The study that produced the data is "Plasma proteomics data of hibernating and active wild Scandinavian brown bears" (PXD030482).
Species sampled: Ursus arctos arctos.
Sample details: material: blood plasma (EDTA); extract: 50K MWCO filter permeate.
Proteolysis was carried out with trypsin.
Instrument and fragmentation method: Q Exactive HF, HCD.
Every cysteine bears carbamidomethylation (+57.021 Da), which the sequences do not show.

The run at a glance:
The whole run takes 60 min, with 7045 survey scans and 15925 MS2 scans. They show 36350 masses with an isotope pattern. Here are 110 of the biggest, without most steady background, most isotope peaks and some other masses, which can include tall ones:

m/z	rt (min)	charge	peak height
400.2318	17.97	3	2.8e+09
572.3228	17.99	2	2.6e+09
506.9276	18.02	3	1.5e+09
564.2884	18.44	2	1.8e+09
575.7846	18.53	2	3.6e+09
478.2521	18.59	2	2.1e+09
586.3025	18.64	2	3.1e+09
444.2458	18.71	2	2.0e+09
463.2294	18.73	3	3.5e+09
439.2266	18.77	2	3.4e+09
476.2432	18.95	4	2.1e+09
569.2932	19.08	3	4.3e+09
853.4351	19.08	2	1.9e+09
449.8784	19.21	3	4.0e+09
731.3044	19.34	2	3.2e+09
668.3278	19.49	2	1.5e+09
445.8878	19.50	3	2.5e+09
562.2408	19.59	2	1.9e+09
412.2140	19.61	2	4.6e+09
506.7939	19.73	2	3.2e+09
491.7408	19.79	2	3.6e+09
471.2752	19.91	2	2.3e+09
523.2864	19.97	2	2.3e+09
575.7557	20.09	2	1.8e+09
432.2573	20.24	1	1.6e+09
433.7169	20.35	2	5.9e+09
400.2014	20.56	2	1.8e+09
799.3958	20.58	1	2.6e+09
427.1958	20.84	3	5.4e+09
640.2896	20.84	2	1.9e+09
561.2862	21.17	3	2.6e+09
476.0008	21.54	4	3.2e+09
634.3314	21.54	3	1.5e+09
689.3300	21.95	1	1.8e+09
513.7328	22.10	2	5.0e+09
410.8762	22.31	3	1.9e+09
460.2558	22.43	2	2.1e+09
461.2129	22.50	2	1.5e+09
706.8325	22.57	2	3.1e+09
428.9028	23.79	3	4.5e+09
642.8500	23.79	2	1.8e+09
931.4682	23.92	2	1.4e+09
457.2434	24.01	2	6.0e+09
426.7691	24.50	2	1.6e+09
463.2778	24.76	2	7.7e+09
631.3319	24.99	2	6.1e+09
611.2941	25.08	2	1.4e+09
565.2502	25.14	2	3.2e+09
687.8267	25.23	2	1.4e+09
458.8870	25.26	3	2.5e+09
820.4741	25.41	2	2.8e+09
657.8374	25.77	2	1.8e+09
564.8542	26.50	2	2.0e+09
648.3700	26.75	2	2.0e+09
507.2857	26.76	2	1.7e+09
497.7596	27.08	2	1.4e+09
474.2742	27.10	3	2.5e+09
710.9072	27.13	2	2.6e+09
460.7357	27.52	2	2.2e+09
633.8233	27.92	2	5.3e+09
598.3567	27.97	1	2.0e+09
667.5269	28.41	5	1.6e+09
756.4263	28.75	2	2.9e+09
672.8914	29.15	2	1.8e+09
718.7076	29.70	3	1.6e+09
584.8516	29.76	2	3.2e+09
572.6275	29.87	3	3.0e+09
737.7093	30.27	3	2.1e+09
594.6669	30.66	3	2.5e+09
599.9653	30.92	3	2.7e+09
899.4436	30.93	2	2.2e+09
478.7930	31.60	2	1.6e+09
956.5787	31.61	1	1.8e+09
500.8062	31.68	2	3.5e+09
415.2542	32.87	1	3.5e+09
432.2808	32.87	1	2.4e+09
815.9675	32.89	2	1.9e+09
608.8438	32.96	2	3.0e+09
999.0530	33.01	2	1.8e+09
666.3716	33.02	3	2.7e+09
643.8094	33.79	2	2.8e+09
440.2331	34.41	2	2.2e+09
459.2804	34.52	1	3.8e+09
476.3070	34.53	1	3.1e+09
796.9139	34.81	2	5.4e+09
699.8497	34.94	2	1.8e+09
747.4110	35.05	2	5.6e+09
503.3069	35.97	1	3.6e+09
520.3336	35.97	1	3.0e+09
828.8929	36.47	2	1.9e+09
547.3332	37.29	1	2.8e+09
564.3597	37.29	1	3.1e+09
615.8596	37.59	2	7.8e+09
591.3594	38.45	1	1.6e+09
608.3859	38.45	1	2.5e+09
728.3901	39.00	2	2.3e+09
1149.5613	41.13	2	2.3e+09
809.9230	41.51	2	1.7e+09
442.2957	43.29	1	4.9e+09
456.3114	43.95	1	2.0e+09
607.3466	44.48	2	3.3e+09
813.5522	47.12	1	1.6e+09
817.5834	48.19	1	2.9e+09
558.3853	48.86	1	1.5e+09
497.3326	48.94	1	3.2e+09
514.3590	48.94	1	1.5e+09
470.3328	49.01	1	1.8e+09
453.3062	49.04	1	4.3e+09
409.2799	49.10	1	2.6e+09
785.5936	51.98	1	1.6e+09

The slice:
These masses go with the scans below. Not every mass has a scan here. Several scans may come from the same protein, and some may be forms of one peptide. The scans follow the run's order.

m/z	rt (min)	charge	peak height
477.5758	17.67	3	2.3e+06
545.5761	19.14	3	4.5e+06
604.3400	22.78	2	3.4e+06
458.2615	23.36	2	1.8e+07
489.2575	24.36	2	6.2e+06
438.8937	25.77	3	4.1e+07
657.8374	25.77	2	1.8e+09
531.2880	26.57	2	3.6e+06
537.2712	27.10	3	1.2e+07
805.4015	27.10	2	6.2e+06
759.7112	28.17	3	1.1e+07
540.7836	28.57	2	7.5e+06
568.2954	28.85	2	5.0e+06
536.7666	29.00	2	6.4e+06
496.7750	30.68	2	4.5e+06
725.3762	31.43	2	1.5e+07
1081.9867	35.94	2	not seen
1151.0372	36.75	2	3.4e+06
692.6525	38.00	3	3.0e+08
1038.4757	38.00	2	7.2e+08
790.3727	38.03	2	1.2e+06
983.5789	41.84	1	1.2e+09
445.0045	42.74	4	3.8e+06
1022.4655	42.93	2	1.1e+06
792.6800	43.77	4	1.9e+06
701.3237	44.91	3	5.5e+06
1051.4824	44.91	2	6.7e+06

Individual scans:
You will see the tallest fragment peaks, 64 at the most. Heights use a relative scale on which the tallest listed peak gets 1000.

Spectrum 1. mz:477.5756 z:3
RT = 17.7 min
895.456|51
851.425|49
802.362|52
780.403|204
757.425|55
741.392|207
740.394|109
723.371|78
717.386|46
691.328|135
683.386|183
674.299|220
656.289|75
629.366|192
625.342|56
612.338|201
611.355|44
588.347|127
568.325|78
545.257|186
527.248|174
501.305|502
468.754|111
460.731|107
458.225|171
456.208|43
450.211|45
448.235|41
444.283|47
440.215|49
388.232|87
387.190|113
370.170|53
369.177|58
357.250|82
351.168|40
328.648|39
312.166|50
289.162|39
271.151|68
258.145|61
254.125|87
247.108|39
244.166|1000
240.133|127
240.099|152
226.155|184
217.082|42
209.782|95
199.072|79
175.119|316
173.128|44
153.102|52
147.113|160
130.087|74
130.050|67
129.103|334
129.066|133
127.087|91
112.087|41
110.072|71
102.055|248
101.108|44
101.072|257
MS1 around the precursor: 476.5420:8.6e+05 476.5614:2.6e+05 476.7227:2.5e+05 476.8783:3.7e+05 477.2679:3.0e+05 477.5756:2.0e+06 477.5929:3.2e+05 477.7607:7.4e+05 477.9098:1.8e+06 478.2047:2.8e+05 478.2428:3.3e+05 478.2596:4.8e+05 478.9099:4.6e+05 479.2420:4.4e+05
Leading candidate: KEEASEQQGSLPK (prob. 0.99)
Source protein: Gastric inhibitory polypeptide (GIP, A0A452SDA9, Ursus americanus)
Labelled peaks:
ion	m/z
immonium Q	101.072
a1	101.108
immonium E	102.055
y1-H2O	129.103
y1-NH3	130.087
y1	147.113
int SE-H2O	199.072
int SE	217.082
y2-H2O	226.155
b2-H2O	240.133
y2	244.166
b2	258.145
b6-H2O^2+	328.648
y3	357.250
b3-H2O	369.177
b3	387.190
b4-H2O	440.215
y4	444.283
b4	458.225
y5	501.305
b5-H2O	527.248
b5	545.257
y6-H2O	611.355
y6-NH3	612.338
y6	629.366
b6-H2O	656.289
b6	674.299
y7-NH3	740.394
y7	757.425
b7	802.362

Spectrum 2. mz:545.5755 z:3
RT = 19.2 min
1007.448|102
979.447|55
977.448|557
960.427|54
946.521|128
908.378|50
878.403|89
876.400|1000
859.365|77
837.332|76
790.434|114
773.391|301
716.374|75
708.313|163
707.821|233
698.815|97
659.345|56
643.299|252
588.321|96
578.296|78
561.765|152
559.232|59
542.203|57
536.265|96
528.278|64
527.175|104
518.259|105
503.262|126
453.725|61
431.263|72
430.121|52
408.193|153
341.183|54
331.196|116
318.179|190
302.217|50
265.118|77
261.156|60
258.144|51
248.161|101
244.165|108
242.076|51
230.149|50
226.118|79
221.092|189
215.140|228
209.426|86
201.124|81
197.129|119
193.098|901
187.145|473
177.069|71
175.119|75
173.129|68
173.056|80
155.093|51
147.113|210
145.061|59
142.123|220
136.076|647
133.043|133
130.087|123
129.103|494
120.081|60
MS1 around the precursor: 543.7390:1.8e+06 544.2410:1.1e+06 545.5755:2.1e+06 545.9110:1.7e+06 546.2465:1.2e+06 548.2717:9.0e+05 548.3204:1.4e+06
Leading candidate: GYEYTDRGDAVCTK (prob. 0.99)
Source protein: Complement factor H (CFH, A0A452TEI1, Ursus maritimus)
Labelled peaks:
ion	m/z
y1-H2O	129.103
y1-NH3	130.087
immonium C(cam)	133.043
immonium Y	136.076
y1	147.113
a2	193.098
b2	221.092
y2-H2O	230.149
y2	248.161
y3	408.193
y8^2+	453.725
y10^2+	561.765
y5	578.296
y11^2+	643.299
y12-H2O^2+	698.815
y12^2+	707.821

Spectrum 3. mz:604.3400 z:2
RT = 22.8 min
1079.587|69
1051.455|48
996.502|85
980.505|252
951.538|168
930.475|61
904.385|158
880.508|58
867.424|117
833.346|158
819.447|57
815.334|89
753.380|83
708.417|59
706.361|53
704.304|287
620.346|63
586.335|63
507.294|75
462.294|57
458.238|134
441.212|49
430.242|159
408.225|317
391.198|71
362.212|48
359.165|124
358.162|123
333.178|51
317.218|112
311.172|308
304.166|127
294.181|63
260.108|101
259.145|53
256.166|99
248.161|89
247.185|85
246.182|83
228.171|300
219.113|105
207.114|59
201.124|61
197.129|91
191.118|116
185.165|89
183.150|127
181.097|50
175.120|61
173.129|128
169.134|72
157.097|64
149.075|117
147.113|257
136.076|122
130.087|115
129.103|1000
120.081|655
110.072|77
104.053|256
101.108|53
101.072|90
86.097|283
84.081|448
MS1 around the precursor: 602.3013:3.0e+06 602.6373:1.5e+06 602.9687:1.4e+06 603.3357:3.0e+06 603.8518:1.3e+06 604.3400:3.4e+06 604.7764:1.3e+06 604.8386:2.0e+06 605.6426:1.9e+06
Leading candidate: KVLNSFSDGLK (prob. 0.99)
Source protein: Hemoglobin subunit beta (HBB, P68011, Ursus maritimus) (or a close relative)
Labelled peaks:
ion	m/z
immonium K-NH3	84.081
immonium L/I	86.097
a1	101.108
immonium F	120.081
y1-H2O	129.103
y1-NH3	130.087
y1	147.113
b2	228.171
y3	317.218
y7	753.380
y8	867.424
b9-H2O	930.475
y9	980.505
y10	1079.587

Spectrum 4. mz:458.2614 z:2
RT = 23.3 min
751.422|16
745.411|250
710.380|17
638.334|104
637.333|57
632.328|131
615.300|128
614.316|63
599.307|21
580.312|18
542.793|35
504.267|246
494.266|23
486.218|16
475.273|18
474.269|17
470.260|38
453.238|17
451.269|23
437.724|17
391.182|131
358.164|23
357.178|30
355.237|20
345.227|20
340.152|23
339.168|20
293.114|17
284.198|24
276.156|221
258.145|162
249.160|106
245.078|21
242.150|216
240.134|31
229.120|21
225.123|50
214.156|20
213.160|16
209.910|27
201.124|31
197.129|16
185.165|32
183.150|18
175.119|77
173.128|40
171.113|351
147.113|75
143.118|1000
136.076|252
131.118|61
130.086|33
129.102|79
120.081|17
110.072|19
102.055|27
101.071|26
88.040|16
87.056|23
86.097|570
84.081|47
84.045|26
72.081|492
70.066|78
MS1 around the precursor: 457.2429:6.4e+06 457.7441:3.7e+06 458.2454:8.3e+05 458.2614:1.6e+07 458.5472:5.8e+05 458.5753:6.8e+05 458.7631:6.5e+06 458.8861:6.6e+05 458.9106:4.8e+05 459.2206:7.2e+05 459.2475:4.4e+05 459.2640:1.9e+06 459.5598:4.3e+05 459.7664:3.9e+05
Leading candidate: AVLQLDEK (prob. 0.99)
Source protein: Corticosteroid-binding globulin (Serpina6, B2D1U1, Ursus arctos)
Labelled peaks:
ion	m/z
immonium V	72.081
immonium E-H2O	84.045
immonium K-NH3	84.081
immonium L/I	86.097
immonium D	88.040
immonium Q	101.071
immonium E	102.055
y1-H2O	129.102
y1-NH3	130.086
a2	143.118
y1	147.113
b2	171.113
int VL-CO	185.165
int LD-CO	201.124
int VL	213.160
int LQ-CO	214.156
int LD	229.120
int LQ	242.150
int DE	245.078
y2-H2O	258.145
y2	276.156
b3	284.198
int LDE-H2O	340.152
int LQL	355.237
int QLD	357.178
int LDE	358.164
y3	391.182
int LQLD	470.260
int QLDE	486.218
y4	504.267
y5-H2O	614.316
y5-NH3	615.300
y5	632.328
y6	745.411

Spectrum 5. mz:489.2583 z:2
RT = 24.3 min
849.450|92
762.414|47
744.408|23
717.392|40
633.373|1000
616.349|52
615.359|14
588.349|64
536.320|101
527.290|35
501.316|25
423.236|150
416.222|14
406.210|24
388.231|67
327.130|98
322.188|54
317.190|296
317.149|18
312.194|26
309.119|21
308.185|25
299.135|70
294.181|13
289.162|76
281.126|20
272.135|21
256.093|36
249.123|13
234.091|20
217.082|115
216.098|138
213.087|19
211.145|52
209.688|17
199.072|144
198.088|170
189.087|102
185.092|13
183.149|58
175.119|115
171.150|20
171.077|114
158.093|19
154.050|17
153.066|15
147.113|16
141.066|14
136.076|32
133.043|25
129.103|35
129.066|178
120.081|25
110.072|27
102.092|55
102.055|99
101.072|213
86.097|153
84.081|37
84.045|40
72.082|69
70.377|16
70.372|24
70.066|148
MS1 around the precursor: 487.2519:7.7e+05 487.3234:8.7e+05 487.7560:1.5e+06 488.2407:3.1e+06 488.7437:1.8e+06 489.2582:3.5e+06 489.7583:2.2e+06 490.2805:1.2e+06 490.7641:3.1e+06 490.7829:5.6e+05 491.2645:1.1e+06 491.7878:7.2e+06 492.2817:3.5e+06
Leading candidate: GASEPLTFR (prob. 0.99)
Source protein: Corticosteroid-binding globulin (Serpina6, B2D1U1, Ursus arctos)
Labelled peaks:
ion	m/z
immonium P	70.066
immonium E-H2O	84.045
immonium L/I	86.097
a2	101.072
immonium E	102.055
immonium F	120.081
b2	129.066
y1-NH3	158.093
y1	175.119
int PL-CO	183.149
int SE-CO	189.087
b3-H2O	198.088
int SE-H2O	199.072
int PL	211.145
b3	216.098
int SE	217.082
int TF	249.123
int PLT-H2O	294.181
y5-H2O^2+	308.185
int PLT	312.194
y5^2+	317.190
y2	322.188
b4-H2O	327.130
y3-NH3	406.210
y7-H2O^2+	416.222
y3	423.236
y4	536.320
y5-H2O	615.359
y5-NH3	616.349
y5	633.373
y6-H2O	744.408
y6	762.414
y7	849.450

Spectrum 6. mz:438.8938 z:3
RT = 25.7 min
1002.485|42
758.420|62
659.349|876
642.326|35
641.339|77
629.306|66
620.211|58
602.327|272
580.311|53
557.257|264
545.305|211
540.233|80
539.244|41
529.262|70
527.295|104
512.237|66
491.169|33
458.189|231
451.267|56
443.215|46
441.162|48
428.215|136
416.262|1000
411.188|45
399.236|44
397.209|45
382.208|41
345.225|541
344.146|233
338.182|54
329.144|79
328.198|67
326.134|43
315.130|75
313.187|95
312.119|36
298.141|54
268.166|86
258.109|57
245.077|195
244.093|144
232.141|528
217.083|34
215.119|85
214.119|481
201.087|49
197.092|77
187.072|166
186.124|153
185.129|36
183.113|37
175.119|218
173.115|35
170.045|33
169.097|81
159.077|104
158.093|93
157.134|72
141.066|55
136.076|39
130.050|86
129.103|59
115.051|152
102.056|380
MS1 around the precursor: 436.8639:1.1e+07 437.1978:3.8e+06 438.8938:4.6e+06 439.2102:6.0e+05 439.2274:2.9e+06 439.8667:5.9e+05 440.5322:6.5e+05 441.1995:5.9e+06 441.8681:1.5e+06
Leading candidate: VNVDEVGGEALGR (prob. 0.99)
Source protein: Hemoglobin subunit beta (HBB, P68011, Ursus maritimus) (or a close relative)
Labelled peaks:
ion	m/z
immonium E	102.056
int GG	115.051
int AL-CO	157.134
y1-NH3	158.093
int GE-CO	159.077
y3^2+	173.115
y1	175.119
int AL	185.129
a2	186.124
int GE	187.072
b2-NH3	197.092
int EA	201.087
b2	214.119
int DE-CO	217.083
y2	232.141
int GGE	244.093
int DE	245.077
int GEA	258.109
b3	313.187
int GGEA	315.130
int VDE-H2O	326.134
y3-NH3	328.198
int NVD	329.144
int VDE	344.146
y3	345.225
y4-NH3	399.236
b4-NH3	411.188
y4	416.262
b4	428.215
int VDEV	443.215
int NVDE	458.189
y5-H2O	527.295
a5	529.262
b5-H2O	539.244
b5-NH3	540.233
y5	545.305
b5	557.257
y6	602.327
y7-H2O	641.339
y7-NH3	642.326
y7	659.349
y8	758.420
y10	1002.485

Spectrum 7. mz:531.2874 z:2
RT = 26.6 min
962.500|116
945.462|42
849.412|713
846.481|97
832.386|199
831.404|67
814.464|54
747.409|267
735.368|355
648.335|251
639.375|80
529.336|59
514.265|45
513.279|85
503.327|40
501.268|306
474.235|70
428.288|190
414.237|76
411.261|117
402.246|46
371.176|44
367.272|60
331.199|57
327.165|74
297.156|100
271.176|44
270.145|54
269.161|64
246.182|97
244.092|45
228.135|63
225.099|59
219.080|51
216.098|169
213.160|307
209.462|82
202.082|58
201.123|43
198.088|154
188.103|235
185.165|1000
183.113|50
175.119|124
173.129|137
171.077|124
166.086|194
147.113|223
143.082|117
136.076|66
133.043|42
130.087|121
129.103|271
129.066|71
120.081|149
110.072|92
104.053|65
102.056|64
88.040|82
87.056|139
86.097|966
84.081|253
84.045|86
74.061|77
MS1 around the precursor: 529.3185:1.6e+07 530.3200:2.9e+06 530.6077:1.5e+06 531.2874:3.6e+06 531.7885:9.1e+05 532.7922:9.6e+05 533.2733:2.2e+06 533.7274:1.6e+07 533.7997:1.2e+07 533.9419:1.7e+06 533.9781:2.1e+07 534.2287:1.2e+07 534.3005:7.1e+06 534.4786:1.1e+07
Leading candidate: VLNSFSD(-18.01)GLK (prob. 0.70) / VLNSFS(-18.01)DGLK (prob. 0.20)
These differ only in where the modification sits.
Source protein: Hemoglobin subunit beta (HBB, P68011, Ursus maritimus) (or a close relative)
Labelled peaks under the best match:
ion	m/z
immonium K-NH3	84.081
immonium L/I	86.097
immonium N	87.056
immonium F	120.081
y1-H2O	129.103
y1-NH3	130.087
y1	147.113
a2	185.165
int NS	202.082
b2	213.160
int LN	228.135
b4	414.237
y5	501.268
b6	648.335
y7	735.368
y8-H2O	831.404
y8-NH3	832.386
y8	849.412
y9-NH3	945.462
y9	962.500

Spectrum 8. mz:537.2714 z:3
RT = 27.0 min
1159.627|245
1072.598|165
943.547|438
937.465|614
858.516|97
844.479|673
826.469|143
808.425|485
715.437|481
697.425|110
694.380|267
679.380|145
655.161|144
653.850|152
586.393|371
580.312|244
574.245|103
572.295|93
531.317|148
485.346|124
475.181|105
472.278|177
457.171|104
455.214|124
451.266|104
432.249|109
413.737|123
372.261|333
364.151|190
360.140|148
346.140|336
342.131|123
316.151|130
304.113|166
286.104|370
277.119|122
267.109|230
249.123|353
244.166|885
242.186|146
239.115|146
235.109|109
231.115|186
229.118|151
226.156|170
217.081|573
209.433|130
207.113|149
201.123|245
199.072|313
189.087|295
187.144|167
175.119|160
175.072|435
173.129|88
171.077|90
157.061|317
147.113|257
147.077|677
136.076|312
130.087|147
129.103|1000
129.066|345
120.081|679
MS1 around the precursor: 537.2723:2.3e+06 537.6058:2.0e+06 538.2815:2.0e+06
Leading candidate: SSEFSEVEETLKPK (prob. 0.99)
Source protein: Complement factor H (CFH, A0A452TEI1, Ursus maritimus)
Labelled peaks:
ion	m/z
immonium F	120.081
y1-H2O	129.103
y1-NH3	130.087
a2	147.077
y1	147.113
b2-H2O	157.061
b2	175.072
int SE-CO	189.087
int SE-H2O	199.072
int EV-CO	201.123
int FS-CO	207.113
int SE	217.081
y2-H2O	226.156
int EV	229.118
int FS	235.109
int LK	242.186
y2	244.166
int EF-CO	249.123
int EF	277.119
b3-H2O	286.104
b3	304.113
int SEV	316.151
int EET-H2O	342.131
int SEF-H2O	346.140
int EET	360.140
int SEF	364.151
y3	372.261
y7-H2O^2+	413.737
y8^2+	472.278
y4	485.346
y10^2+	580.312
y5	586.393
y11^2+	653.850
y6-H2O	697.425
y6	715.437
y7-H2O	826.469
y7	844.479
y8	943.547
y9	1072.598
y10	1159.627

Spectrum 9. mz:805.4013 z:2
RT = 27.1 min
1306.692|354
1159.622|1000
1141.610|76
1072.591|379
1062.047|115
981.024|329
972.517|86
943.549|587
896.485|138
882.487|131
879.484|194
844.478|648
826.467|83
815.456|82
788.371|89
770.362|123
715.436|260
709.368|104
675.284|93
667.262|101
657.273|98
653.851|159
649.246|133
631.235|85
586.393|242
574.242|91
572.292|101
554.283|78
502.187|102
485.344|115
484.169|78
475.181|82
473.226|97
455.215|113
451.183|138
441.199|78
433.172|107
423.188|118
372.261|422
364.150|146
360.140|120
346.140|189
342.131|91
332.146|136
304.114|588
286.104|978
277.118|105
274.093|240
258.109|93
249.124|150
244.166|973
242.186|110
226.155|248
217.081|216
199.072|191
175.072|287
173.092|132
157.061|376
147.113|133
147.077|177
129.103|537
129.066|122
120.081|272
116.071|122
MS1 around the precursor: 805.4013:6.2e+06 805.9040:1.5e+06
The same neutral mass as scan 8, in a different charge state and at about the same time. The peaks in common include that scan's y4, y5, y6, y7, y8, y9, y10 and y11^2+.
Leading candidate: SSEFSEVEETLKPK (prob. 0.99)
Source protein: Complement factor H (CFH, A0A452TEI1, Ursus maritimus)
Labelled peaks:
ion	m/z
immonium F	120.081
y1-H2O	129.103
a2	147.077
y1	147.113
b2-H2O	157.061
b2	175.072
int SE-H2O	199.072
int SE	217.081
y2-H2O	226.155
int LK	242.186
y2	244.166
int EF-CO	249.124
int EF	277.118
b3-H2O	286.104
b3	304.114
int EET-H2O	342.131
int SEF-H2O	346.140
int EET	360.140
int SEF	364.150
y3	372.261
a4	423.188
b4-H2O	433.172
b4	451.183
int EETL	473.226
y4	485.344
y5	586.393
b6-H2O	649.246
y11^2+	653.851
b6	667.262
y12-H2O^2+	709.368
y6	715.436
y7-H2O	826.467
y7	844.478
y8	943.549
y9	1072.591
y10-H2O	1141.610
y10	1159.622
y11	1306.692

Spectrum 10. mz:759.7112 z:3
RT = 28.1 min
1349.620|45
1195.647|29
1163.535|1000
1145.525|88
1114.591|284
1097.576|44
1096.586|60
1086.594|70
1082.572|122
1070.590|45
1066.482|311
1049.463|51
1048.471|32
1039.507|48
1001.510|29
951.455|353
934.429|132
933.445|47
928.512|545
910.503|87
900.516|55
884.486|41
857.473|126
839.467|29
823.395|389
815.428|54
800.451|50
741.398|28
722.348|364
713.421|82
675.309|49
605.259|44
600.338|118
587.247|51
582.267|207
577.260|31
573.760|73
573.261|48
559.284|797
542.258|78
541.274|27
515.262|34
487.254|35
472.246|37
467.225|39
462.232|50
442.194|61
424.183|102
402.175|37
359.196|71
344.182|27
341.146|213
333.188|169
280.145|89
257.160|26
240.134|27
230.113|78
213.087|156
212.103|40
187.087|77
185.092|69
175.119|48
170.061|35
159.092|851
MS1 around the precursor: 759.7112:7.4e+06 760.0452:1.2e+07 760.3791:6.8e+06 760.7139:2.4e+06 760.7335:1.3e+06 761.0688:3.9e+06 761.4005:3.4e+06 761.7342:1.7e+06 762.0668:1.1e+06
Leading candidate: KQTEILSGAWPDQTYPEGTR (prob. 0.99)
Source protein: Complement factor H (CFH, A0A452TEI1, Ursus maritimus)
Labelled peaks:
ion	m/z
immonium W	159.092
y1	175.119
int PD-CO	185.092
int QT-H2O	212.103
int PD	213.087
int QT	230.113
b2-NH3	240.134
b2	257.160
y5^2+	280.145
y3	333.188
int PDQ	341.146
int TEI	344.182
int SGAW	402.175
int PDQT	442.194
y4	462.232
y8-H2O^2+	467.225
b4	487.254
y5-H2O	541.274
y5-NH3	542.258
y5	559.284
y10-H2O^2+	573.261
y10-NH3^2+	573.760
y10^2+	582.267
b5	600.338
int PDQTY	605.259
y11^2+	675.309
b6	713.421
y6	722.348
b7	800.451
y7	823.395
b8-H2O	839.467
b8	857.473
a9	900.516
b9-H2O	910.503
b9	928.512
y8-H2O	933.445
y8-NH3	934.429
y8	951.455
y9-H2O	1048.471
y9-NH3	1049.463
y9	1066.482
a10	1086.594
b10-H2O	1096.586
b10	1114.591
y10-H2O	1145.525
y10	1163.535
y11	1349.620

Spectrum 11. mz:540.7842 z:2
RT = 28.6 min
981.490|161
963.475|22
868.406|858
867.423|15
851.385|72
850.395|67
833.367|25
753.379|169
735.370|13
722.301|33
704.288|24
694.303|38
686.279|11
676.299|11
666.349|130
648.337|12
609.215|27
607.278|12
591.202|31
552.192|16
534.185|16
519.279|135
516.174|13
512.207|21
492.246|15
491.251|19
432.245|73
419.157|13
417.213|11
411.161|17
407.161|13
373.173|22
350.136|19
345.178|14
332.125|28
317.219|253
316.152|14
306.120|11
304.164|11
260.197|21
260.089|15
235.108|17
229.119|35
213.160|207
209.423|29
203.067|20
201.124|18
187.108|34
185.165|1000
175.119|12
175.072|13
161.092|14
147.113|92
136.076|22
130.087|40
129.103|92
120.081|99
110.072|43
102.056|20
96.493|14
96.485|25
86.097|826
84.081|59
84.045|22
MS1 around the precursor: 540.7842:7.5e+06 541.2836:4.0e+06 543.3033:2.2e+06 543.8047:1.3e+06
Against scan 3, this peptide measures about 127.11 Da lighter. The peaks in common include that scan's y1, y3 and y7.
Leading candidate: VLN(+0.98)SFSDGLK (prob. 0.99)
Source protein: Hemoglobin subunit beta (HBB, P68011, Ursus maritimus) (or a close relative)
Labelled peaks:
ion	m/z
immonium K-NH3	84.081
immonium L/I	86.097
immonium F	120.081
y1-H2O	129.103
y1-NH3	130.087
y1	147.113
int N(+0.98)S-CO	175.072
a2	185.165
int LN(+0.98)-CO	201.124
int N(+0.98)S	203.067
b2	213.160
int LN(+0.98)	229.119
int SF	235.108
int SDG	260.089
y2	260.197
int LN(+0.98)S	316.152
y3	317.219
int N(+0.98)SF-H2O	332.125
int N(+0.98)SF	350.136
int SDGL	373.173
y4	432.245
y9^2+	491.251
y5	519.279
y6-H2O	648.337
y6	666.349
y7-H2O	735.370
y7	753.379
y8-H2O	850.395
y8-NH3	851.385
y8	868.406
y9-H2O	963.475
y9	981.490

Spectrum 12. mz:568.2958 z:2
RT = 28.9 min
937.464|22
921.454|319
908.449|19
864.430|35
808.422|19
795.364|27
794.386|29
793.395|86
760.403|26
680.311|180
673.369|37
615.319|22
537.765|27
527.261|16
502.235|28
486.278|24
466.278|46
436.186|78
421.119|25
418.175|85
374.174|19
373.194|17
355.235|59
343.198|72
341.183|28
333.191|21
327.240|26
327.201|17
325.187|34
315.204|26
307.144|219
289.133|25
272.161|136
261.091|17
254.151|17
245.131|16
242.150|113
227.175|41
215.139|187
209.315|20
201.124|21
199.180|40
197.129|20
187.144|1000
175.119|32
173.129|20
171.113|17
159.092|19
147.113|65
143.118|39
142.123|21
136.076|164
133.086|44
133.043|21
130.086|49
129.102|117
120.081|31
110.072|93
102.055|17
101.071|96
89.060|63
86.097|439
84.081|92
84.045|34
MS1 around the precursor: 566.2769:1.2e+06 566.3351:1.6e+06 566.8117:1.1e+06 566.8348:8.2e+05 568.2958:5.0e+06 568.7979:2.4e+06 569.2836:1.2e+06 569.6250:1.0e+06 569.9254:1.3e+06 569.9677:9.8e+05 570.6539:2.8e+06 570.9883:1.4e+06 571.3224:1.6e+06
Leading candidate: TLGAIIMECK (prob. 0.99)
Source protein: Complement factor H (CFH, A0A452TEI1, Ursus maritimus)
Labelled peaks:
ion	m/z
immonium E-H2O	84.045
immonium K-NH3	84.081
immonium L/I	86.097
immonium E	102.055
y1-H2O	129.102
y1-NH3	130.086
immonium C(cam)	133.043
int LG-CO	143.118
y1	147.113
int LG	171.113
a2	187.144
b2-H2O	197.129
int II-CO	199.180
b2	215.139
int II	227.175
int LGA	242.150
int IM	245.131
b3-H2O	254.151
int ME	261.091
b3	272.161
y2-H2O	289.133
y2	307.144
a4	315.204
b4-H2O	325.187
b4	343.198
int LGAI	355.235
int IME	374.174
y3-H2O	418.175
int MEC	421.119
y3	436.186
y5	680.311
y6	793.395
y7	864.430
y8	921.454

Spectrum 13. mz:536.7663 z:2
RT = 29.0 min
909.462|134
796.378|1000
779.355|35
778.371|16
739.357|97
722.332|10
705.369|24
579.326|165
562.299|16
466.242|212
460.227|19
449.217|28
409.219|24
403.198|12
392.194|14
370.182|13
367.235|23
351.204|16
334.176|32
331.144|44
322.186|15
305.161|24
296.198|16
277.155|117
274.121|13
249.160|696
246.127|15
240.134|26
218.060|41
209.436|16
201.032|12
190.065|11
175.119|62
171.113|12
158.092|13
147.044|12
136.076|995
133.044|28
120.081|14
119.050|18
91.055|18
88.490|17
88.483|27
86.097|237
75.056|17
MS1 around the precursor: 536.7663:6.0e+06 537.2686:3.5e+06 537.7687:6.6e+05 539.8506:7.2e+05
Leading candidate: YLGCLGSFR (prob. 0.99)
Source protein: Vitamin K-dependent protein S (PROS1, A0A384D6Q6, Ursus maritimus)
Labelled peaks:
ion	m/z
immonium L/I	86.097
immonium F	120.081
immonium C(cam)	133.044
immonium Y	136.076
y1-NH3	158.092
int LG	171.113
y1	175.119
int GC-CO	190.065
int GC	218.060
int CL-CO	246.127
a2	249.160
int CL	274.121
b2	277.155
y2-NH3	305.161
y2	322.186
int LGC	331.144
b3	334.176
y6^2+	370.182
y3-NH3	392.194
y3	409.219
y4-NH3	449.217
y4	466.242
y5-NH3	562.299
y5	579.326
y6-NH3	722.332
y6	739.357
y7-H2O	778.371
y7-NH3	779.355
y7	796.378
y8	909.462

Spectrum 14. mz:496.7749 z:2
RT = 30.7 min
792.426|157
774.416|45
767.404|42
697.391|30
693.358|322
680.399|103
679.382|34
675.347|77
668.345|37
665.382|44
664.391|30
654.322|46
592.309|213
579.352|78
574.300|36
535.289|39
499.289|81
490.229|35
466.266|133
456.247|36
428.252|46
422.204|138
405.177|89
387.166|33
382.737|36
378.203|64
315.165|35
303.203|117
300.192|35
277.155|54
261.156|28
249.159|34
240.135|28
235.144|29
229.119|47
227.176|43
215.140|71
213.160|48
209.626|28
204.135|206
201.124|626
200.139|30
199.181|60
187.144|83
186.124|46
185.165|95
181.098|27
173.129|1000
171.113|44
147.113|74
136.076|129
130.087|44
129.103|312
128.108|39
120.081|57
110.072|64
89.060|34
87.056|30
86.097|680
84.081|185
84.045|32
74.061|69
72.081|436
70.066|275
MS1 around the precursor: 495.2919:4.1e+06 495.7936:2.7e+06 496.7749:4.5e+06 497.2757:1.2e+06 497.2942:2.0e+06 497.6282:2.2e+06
Leading candidate: SLVTGLW(+31.99)GK (prob. 0.90)
Source protein: Hemoglobin subunit beta (HBB, P68011, Ursus maritimus) (or a close relative)
Labelled peaks:
ion	m/z
immonium V	72.081
immonium T	74.061
immonium K-NH3	84.081
immonium L/I	86.097
y1-H2O	129.103
y1-NH3	130.087
y1	147.113
int GL	171.113
a2	173.129
int LV-CO	185.165
y2-H2O	186.124
b2	201.124
y2	204.135
int LV	213.160
b3	300.192
y3-NH3	405.177
y3	422.204
int TGLW(+31.99)	490.229
y4	535.289
y5	592.309
y6-H2O	675.347
y6	693.358
y7-H2O	774.416
y7	792.426

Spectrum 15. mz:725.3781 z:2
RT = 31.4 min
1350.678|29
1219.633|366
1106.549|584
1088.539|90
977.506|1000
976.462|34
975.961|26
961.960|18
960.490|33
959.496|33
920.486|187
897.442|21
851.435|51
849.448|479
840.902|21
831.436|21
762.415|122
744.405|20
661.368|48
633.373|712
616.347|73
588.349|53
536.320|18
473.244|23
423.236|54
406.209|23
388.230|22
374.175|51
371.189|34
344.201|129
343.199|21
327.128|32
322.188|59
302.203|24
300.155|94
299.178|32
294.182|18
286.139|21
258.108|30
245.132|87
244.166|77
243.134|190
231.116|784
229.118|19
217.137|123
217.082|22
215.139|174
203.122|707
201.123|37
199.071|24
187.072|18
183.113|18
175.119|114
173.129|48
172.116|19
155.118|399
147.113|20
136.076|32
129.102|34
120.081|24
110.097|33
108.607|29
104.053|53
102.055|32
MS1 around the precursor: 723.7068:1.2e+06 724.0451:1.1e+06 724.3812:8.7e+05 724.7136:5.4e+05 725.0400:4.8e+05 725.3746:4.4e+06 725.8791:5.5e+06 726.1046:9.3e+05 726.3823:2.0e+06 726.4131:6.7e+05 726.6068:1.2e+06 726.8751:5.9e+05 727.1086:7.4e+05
Compared with scan 5, the neutral mass is about 472.24 Da heavier. Shared peaks include scan 5's y1, y2, y3, y4, y5, y6 and y7.
Leading candidate: VMLEGASEPLTFR (prob. 0.99)
Source protein: Corticosteroid-binding globulin (Serpina6, B2D1U1, Ursus arctos)
Labelled peaks:
ion	m/z
immonium E	102.055
immonium M	104.053
immonium F	120.081
y1	175.119
int EG	187.072
int SE-H2O	199.071
a2	203.122
int LT	215.139
int SE	217.082
int ML-CO	217.137
b2	231.116
int LE	243.134
int ML	245.132
int EGA	258.108
int LEG	300.155
y2	322.188
b3	344.201
int MLE	374.175
y3-NH3	406.209
y3	423.236
b4	473.244
y4	536.320
y5-NH3	616.347
y5	633.373
y6-H2O	744.405
y6	762.415
y7-H2O	831.436
y7	849.448
y8	920.486
y9-H2O	959.496
y9	977.506
y10-H2O	1088.539
y10	1106.549
y11	1219.633
y12	1350.678

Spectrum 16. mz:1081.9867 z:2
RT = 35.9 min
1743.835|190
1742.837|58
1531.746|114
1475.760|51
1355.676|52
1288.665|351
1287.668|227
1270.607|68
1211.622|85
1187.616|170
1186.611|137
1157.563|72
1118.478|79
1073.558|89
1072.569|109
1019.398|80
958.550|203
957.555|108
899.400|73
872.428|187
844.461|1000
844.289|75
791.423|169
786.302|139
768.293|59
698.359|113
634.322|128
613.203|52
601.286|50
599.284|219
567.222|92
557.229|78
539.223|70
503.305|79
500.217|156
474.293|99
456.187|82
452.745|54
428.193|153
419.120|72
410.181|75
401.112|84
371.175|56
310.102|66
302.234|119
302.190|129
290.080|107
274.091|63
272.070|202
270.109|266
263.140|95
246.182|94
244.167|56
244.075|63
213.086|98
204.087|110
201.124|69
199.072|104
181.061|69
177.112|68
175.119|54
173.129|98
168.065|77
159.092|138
Leading candidate: ECEPDGWTNDIPLCEVVK at M+2 (prob. 0.95)
Source protein: Complement factor H (CFH, A0A452TEI1, Ursus maritimus)
Labelled peaks:
ion	m/z
immonium W	159.092
y2	246.182
int PDG	270.109
b2-H2O	272.070
b2	290.080
int PLC	371.175
b3-H2O	401.112
b3	419.120
int PDGW	456.187
y4	474.293
int PLCE	500.217
int PLCEV	599.284
y5	634.322
y7	844.461
y8	957.555
y8 13C	958.550
y9	1072.569
y10	1186.611
y10 13C	1187.616
y11	1287.668
y11 13C	1288.665
y15	1742.837
y15 13C	1743.835

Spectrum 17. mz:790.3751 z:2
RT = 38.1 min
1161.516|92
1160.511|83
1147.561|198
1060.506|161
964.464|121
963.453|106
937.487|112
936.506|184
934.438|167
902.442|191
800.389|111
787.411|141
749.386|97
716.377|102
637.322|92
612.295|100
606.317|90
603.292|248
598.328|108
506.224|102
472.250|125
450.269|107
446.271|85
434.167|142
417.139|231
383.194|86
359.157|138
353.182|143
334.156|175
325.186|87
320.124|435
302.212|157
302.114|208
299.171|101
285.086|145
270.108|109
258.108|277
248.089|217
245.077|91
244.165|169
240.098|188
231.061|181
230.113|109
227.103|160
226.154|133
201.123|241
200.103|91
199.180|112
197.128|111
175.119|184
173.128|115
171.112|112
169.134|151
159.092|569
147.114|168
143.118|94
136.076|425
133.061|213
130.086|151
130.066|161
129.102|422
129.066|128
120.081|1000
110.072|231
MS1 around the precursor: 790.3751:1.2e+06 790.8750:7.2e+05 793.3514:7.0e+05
Leading candidate: FGDLSSADAIMNNPK (prob. 0.99)
Source protein: Hemoglobin subunit beta (HBB, P68011, Ursus maritimus) (or a close relative)
Labelled peaks:
ion	m/z
immonium F	120.081
y1-H2O	129.102
y1-NH3	130.086
y1	147.114
y2-H2O	226.154
y2	244.165
int ADA	258.108
b3-H2O	302.114
b3	320.124
y4	472.250
y5	603.292
y6	716.377
y7	787.411
y8	902.442
y10	1060.506
y11	1147.561

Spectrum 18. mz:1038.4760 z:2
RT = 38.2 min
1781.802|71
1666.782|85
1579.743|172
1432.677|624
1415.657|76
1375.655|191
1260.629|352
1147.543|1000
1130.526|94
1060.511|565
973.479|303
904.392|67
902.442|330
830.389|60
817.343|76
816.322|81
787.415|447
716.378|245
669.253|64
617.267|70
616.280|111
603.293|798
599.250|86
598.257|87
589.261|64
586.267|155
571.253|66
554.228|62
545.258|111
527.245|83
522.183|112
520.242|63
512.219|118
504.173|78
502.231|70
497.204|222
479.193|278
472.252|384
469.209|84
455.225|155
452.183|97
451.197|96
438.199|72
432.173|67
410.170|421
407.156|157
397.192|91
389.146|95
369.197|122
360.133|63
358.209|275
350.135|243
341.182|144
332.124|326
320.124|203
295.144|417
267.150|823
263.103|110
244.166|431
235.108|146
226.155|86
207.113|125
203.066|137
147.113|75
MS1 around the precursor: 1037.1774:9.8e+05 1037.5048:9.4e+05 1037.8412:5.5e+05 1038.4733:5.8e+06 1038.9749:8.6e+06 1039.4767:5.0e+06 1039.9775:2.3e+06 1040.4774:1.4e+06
Relative to scan 17, the neutral mass is about 496.20 Da heavier. Recurring here: scan 17's y2, y4, y5, y6, y7, y8, y10 and y11. Shifted by that mass: that scan's b3 to 816.322 (b7 here).
Leading candidate: FFDSFGDLSSADAIMNNPK (prob. 0.99)
Source protein: Hemoglobin subunit beta (HBB, P68011, Ursus maritimus) (or a close relative)
Labelled peaks:
ion	m/z
y1	147.113
int DS	203.066
int SF-CO	207.113
y2-H2O	226.155
int SF	235.108
y2	244.166
int FD	263.103
a2	267.150
b2	295.144
int FGD	320.124
int FDS-H2O	332.124
y3-NH3	341.182
int FDS	350.135
y3	358.209
int MNN	360.133
int DSFG	407.156
b3	410.170
y4-NH3	455.225
a4	469.209
y4	472.252
b4-H2O	479.193
b4	497.204
y5-NH3	586.267
y5	603.293
y6	716.378
y7	787.415
b7	816.322
y8	902.442
y9	973.479
y10	1060.511
y11-NH3	1130.526
y11	1147.543
y12	1260.629
y13	1375.655
y14-NH3	1415.657
y14	1432.677
y15	1579.743
y16	1666.782
y17	1781.802

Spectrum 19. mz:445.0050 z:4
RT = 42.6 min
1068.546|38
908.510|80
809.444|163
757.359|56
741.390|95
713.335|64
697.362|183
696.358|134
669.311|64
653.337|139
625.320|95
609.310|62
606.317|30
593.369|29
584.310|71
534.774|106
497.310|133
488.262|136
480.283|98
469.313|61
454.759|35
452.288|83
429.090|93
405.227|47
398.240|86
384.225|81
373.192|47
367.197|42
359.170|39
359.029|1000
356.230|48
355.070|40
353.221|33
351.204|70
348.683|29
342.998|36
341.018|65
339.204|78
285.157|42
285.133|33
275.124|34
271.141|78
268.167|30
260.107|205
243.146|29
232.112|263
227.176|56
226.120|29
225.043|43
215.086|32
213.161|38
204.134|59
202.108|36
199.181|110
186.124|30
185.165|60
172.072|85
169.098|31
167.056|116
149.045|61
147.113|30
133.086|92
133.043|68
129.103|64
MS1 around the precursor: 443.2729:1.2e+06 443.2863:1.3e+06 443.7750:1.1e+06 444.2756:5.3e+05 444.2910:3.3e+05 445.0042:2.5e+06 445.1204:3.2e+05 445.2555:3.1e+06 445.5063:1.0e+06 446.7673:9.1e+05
Leading candidate: LLGNVLVCVLAHHFGK (prob. 0.99)
Source protein: Hemoglobin subunit beta (HBB, P68011, Ursus maritimus) (or a close relative)
Labelled peaks:
ion	m/z
y1-H2O	129.103
immonium C(cam)	133.043
y1	147.113
y2-H2O	186.124
a2	199.181
y2	204.134
b2	227.176
int GNV	271.141
int LGN	285.157
y6^2+	348.683
y3	351.204
int LVC	373.192
int LGNV	384.225
b4	398.240
y7^2+	405.227
y8^2+	454.759
a5	469.313
b5-NH3	480.283
y4	488.262
b5	497.310
y9^2+	534.774
y10^2+	584.310
b6-NH3	593.369
y5	625.320
y6	696.358
y7	809.444
y8	908.510
y9	1068.546

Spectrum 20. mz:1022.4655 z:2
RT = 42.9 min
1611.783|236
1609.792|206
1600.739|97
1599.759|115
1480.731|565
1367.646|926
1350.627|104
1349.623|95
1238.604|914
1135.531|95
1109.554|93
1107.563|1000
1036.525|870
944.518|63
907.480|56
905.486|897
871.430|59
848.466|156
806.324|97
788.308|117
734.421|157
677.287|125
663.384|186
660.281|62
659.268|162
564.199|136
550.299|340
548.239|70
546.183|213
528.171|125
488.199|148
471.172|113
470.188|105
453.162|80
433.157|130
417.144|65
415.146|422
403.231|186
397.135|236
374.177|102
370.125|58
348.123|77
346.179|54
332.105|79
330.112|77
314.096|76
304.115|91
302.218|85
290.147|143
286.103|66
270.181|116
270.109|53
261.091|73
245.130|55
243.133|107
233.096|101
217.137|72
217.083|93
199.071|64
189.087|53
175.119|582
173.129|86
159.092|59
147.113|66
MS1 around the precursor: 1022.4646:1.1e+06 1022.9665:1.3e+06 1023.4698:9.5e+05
Leading candidate: ESDTMLEMAMGNALFLDR (prob. 0.99)
Source protein: Corticosteroid-binding globulin (Serpina6, B2D1U1, Ursus arctos)
Labelled peaks:
ion	m/z
y1	175.119
a2	189.087
b2-H2O	199.071
b2	217.083
int ML-CO	217.137
int TM	233.096
int LE	243.133
int ML	245.130
int EM	261.091
y2	290.147
a3	304.115
b3-H2O	314.096
int DTM-H2O	330.112
int TML	346.179
int DTM	348.123
int MLE	374.177
y3	403.231
b4-H2O	415.146
b4	433.157
b5-H2O	546.183
y4	550.299
b5	564.199
b6-H2O	659.268
y5	663.384
b6	677.287
y6	734.421
b7-H2O	788.308
b7	806.324
y7	848.466
y8	905.486
y9	1036.525
y10	1107.563
y11	1238.604
y12-NH3	1350.627
y12	1367.646
y13	1480.731
y14	1611.783

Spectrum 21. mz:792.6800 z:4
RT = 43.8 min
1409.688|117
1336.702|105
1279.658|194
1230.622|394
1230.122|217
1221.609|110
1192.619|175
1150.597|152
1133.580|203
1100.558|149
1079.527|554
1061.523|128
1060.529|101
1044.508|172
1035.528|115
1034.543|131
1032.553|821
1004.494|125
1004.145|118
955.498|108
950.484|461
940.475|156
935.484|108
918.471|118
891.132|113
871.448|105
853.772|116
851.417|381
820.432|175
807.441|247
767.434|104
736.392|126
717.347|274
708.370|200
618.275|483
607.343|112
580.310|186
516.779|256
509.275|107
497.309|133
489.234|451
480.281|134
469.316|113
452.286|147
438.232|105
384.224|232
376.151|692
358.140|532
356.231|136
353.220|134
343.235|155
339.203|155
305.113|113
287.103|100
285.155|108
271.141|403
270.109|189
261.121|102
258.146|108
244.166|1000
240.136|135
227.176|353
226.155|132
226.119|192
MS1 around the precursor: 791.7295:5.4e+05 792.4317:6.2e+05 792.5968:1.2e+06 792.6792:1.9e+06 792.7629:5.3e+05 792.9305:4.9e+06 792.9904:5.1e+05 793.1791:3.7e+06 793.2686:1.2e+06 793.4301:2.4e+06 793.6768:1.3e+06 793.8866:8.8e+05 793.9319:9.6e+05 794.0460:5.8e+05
Against scan 19, this peptide measures about 1390.70 Da heavier. The peaks in common include scan 19's b2 and b5. Moved by the same mass, divided by the ion's charge: that scan's y7^2+ to 1100.558 (y19^2+ here), y9^2+ to 1230.122 (y21^2+ here), y10^2+ to 1279.658 (y22^2+ here).
Leading candidate: LLGNVLVCVLAHHFGKEFTPQVQAAYQK (prob. 0.99)
Source protein: Hemoglobin subunit beta (HBB, P68011, Ursus maritimus) (or a close relative)
Labelled peaks:
ion	m/z
b2	227.176
y2-NH3	258.146
int GNV	271.141
int LGN	285.155
int LGNV	384.224
y3	438.232
a5	469.316
b5-NH3	480.281
b5	497.309
y4	509.275
y9^2+	516.779
y5	580.310
y6	708.370
y7	807.441
y15^2+	871.448
y23^3+	891.132
y8-NH3	918.471
y8	935.484
y9	1032.553
y18-NH3^2+	1035.528
y19^2+	1100.558
y10	1133.580
y21-NH3^2+	1221.609
y21^2+	1230.122
y21^2+ 13C	1230.622
y22^2+	1279.658
y12	1409.688

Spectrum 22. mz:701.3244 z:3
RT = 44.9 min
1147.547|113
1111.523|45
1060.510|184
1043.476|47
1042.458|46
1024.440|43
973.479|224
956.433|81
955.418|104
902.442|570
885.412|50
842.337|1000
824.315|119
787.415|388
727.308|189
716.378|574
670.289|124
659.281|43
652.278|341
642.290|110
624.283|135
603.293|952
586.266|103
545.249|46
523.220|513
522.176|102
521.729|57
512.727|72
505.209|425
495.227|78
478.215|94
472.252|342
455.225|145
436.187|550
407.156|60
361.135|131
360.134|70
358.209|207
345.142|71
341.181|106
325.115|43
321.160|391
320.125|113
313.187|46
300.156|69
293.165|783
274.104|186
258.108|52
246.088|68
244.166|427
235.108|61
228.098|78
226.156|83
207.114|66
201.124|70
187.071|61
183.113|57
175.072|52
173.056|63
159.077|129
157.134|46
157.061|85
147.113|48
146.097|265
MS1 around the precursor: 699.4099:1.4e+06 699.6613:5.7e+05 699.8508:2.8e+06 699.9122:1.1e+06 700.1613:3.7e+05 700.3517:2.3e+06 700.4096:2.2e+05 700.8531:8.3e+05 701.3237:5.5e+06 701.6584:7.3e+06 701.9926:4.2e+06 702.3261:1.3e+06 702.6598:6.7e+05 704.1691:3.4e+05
Against scan 18, this peptide measures about 26.01 Da heavier. The peaks in common include scan 18's y4, y5, y6, y7, y8, y9, y10 and y11. Moved by the same mass: that scan's b2 to 321.160, b3 to 436.187, b4 to 523.220, b7 to 842.337.
Leading candidate: (+26.02)-FFDSFGDLSSADAIMNNPK (prob. 0.90)
Source protein: Hemoglobin subunit beta (HBB, P68011, Ursus maritimus) (or a close relative)
Labelled peaks:
ion	m/z
a1	146.097
y1	147.113
int SS-H2O	157.061
int SA	159.077
int GD	173.056
int SS	175.072
int LS-H2O	183.113
int AD	187.071
int LS	201.124
int SF-CO	207.114
y2-H2O	226.156
int SF	235.108
y2	244.166
int ADA	258.108
int SAD	274.104
a2	293.165
int DAI	300.156
int FGD	320.125
b2	321.160
y3-NH3	341.181
int SADA	345.142
y3	358.209
int MNN	360.134
int SSAD	361.135
int DSFG	407.156
b3	436.187
y4-NH3	455.225
y4	472.252
a4	495.227
b4-H2O	505.209
b4	523.220
y5-NH3	586.266
y5	603.293
a5	642.290
b5-H2O	652.278
b5	670.289
y6	716.378
b6	727.308
y7	787.415
b7	842.337
y8-NH3	885.412
y8	902.442
b8	955.418
y9	973.479
b9-H2O	1024.440
b9	1042.458
y10-NH3	1043.476
y10	1060.510
y11	1147.547

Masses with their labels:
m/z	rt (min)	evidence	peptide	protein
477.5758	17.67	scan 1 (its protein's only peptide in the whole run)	KEEASEQQGSLPK	GIP (rests on one peptide)
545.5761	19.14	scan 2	GYEYTDRGDAVCTK	CFH
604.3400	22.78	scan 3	KVLNSFSDGLK	HBB (or a close relative)
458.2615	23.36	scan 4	AVLQLDEK	Serpina6
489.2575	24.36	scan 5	GASEPLTFR	Serpina6
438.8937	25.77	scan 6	VNVDEVGGEALGR	HBB (or a close relative)
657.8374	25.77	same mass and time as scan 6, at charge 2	VNVDEVGGEALGR	HBB (or a close relative)
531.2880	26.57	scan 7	VLNSFSD(-18.01)GLK (site uncertain)	HBB (or a close relative)
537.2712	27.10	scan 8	SSEFSEVEETLKPK	CFH
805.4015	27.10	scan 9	SSEFSEVEETLKPK	CFH
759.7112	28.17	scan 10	KQTEILSGAWPDQTYPEGTR	CFH
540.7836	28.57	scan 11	VLN(+0.98)SFSDGLK	HBB (or a close relative)
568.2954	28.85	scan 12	TLGAIIMECK	CFH
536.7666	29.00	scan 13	YLGCLGSFR	PROS1
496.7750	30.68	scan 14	SLVTGLW(+31.99)GK	HBB (or a close relative)
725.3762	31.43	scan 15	VMLEGASEPLTFR	Serpina6
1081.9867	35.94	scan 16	ECEPDGWTNDIPLCEVVK at M+2	CFH
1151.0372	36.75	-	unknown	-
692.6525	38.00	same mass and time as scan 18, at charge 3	FFDSFGDLSSADAIMNNPK	HBB (or a close relative)
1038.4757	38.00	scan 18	FFDSFGDLSSADAIMNNPK	HBB (or a close relative)
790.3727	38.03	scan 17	FGDLSSADAIMNNPK	HBB (or a close relative)
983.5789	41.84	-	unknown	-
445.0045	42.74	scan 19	LLGNVLVCVLAHHFGK	HBB (or a close relative)
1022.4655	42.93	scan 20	ESDTMLEMAMGNALFLDR	Serpina6
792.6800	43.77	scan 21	LLGNVLVCVLAHHFGKEFTPQVQAAYQK	HBB (or a close relative)
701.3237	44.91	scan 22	(+26.02)-FFDSFGDLSSADAIMNNPK	HBB (or a close relative)
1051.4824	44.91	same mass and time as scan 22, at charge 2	(+26.02)-FFDSFGDLSSADAIMNNPK	HBB (or a close relative)

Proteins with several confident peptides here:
- Scans 2, 8, 9, 10, 12 and 16: 5 peptides of Complement factor H (CFH, A0A452TEI1, Ursus maritimus). These scans cover residues 24-43, 54-63, 124-141, 236-249 and 874-887 of its 1143 residues.
- Scans 3, 6, 7, 11, 14, 17, 18, 19, 21 and 22: 8 peptides of Hemoglobin subunit beta (HBB, P68011, Ursus maritimus). These scans cover residues 9-30, 41-59, 66-76 and 105-132 of its 146 residues.
- Scans 4, 5, 15 and 20: 4 peptides of Corticosteroid-binding globulin (Serpina6, B2D1U1, Ursus arctos). These scans cover residues 118-135, 349-356 and 366-378 of its 405 residues.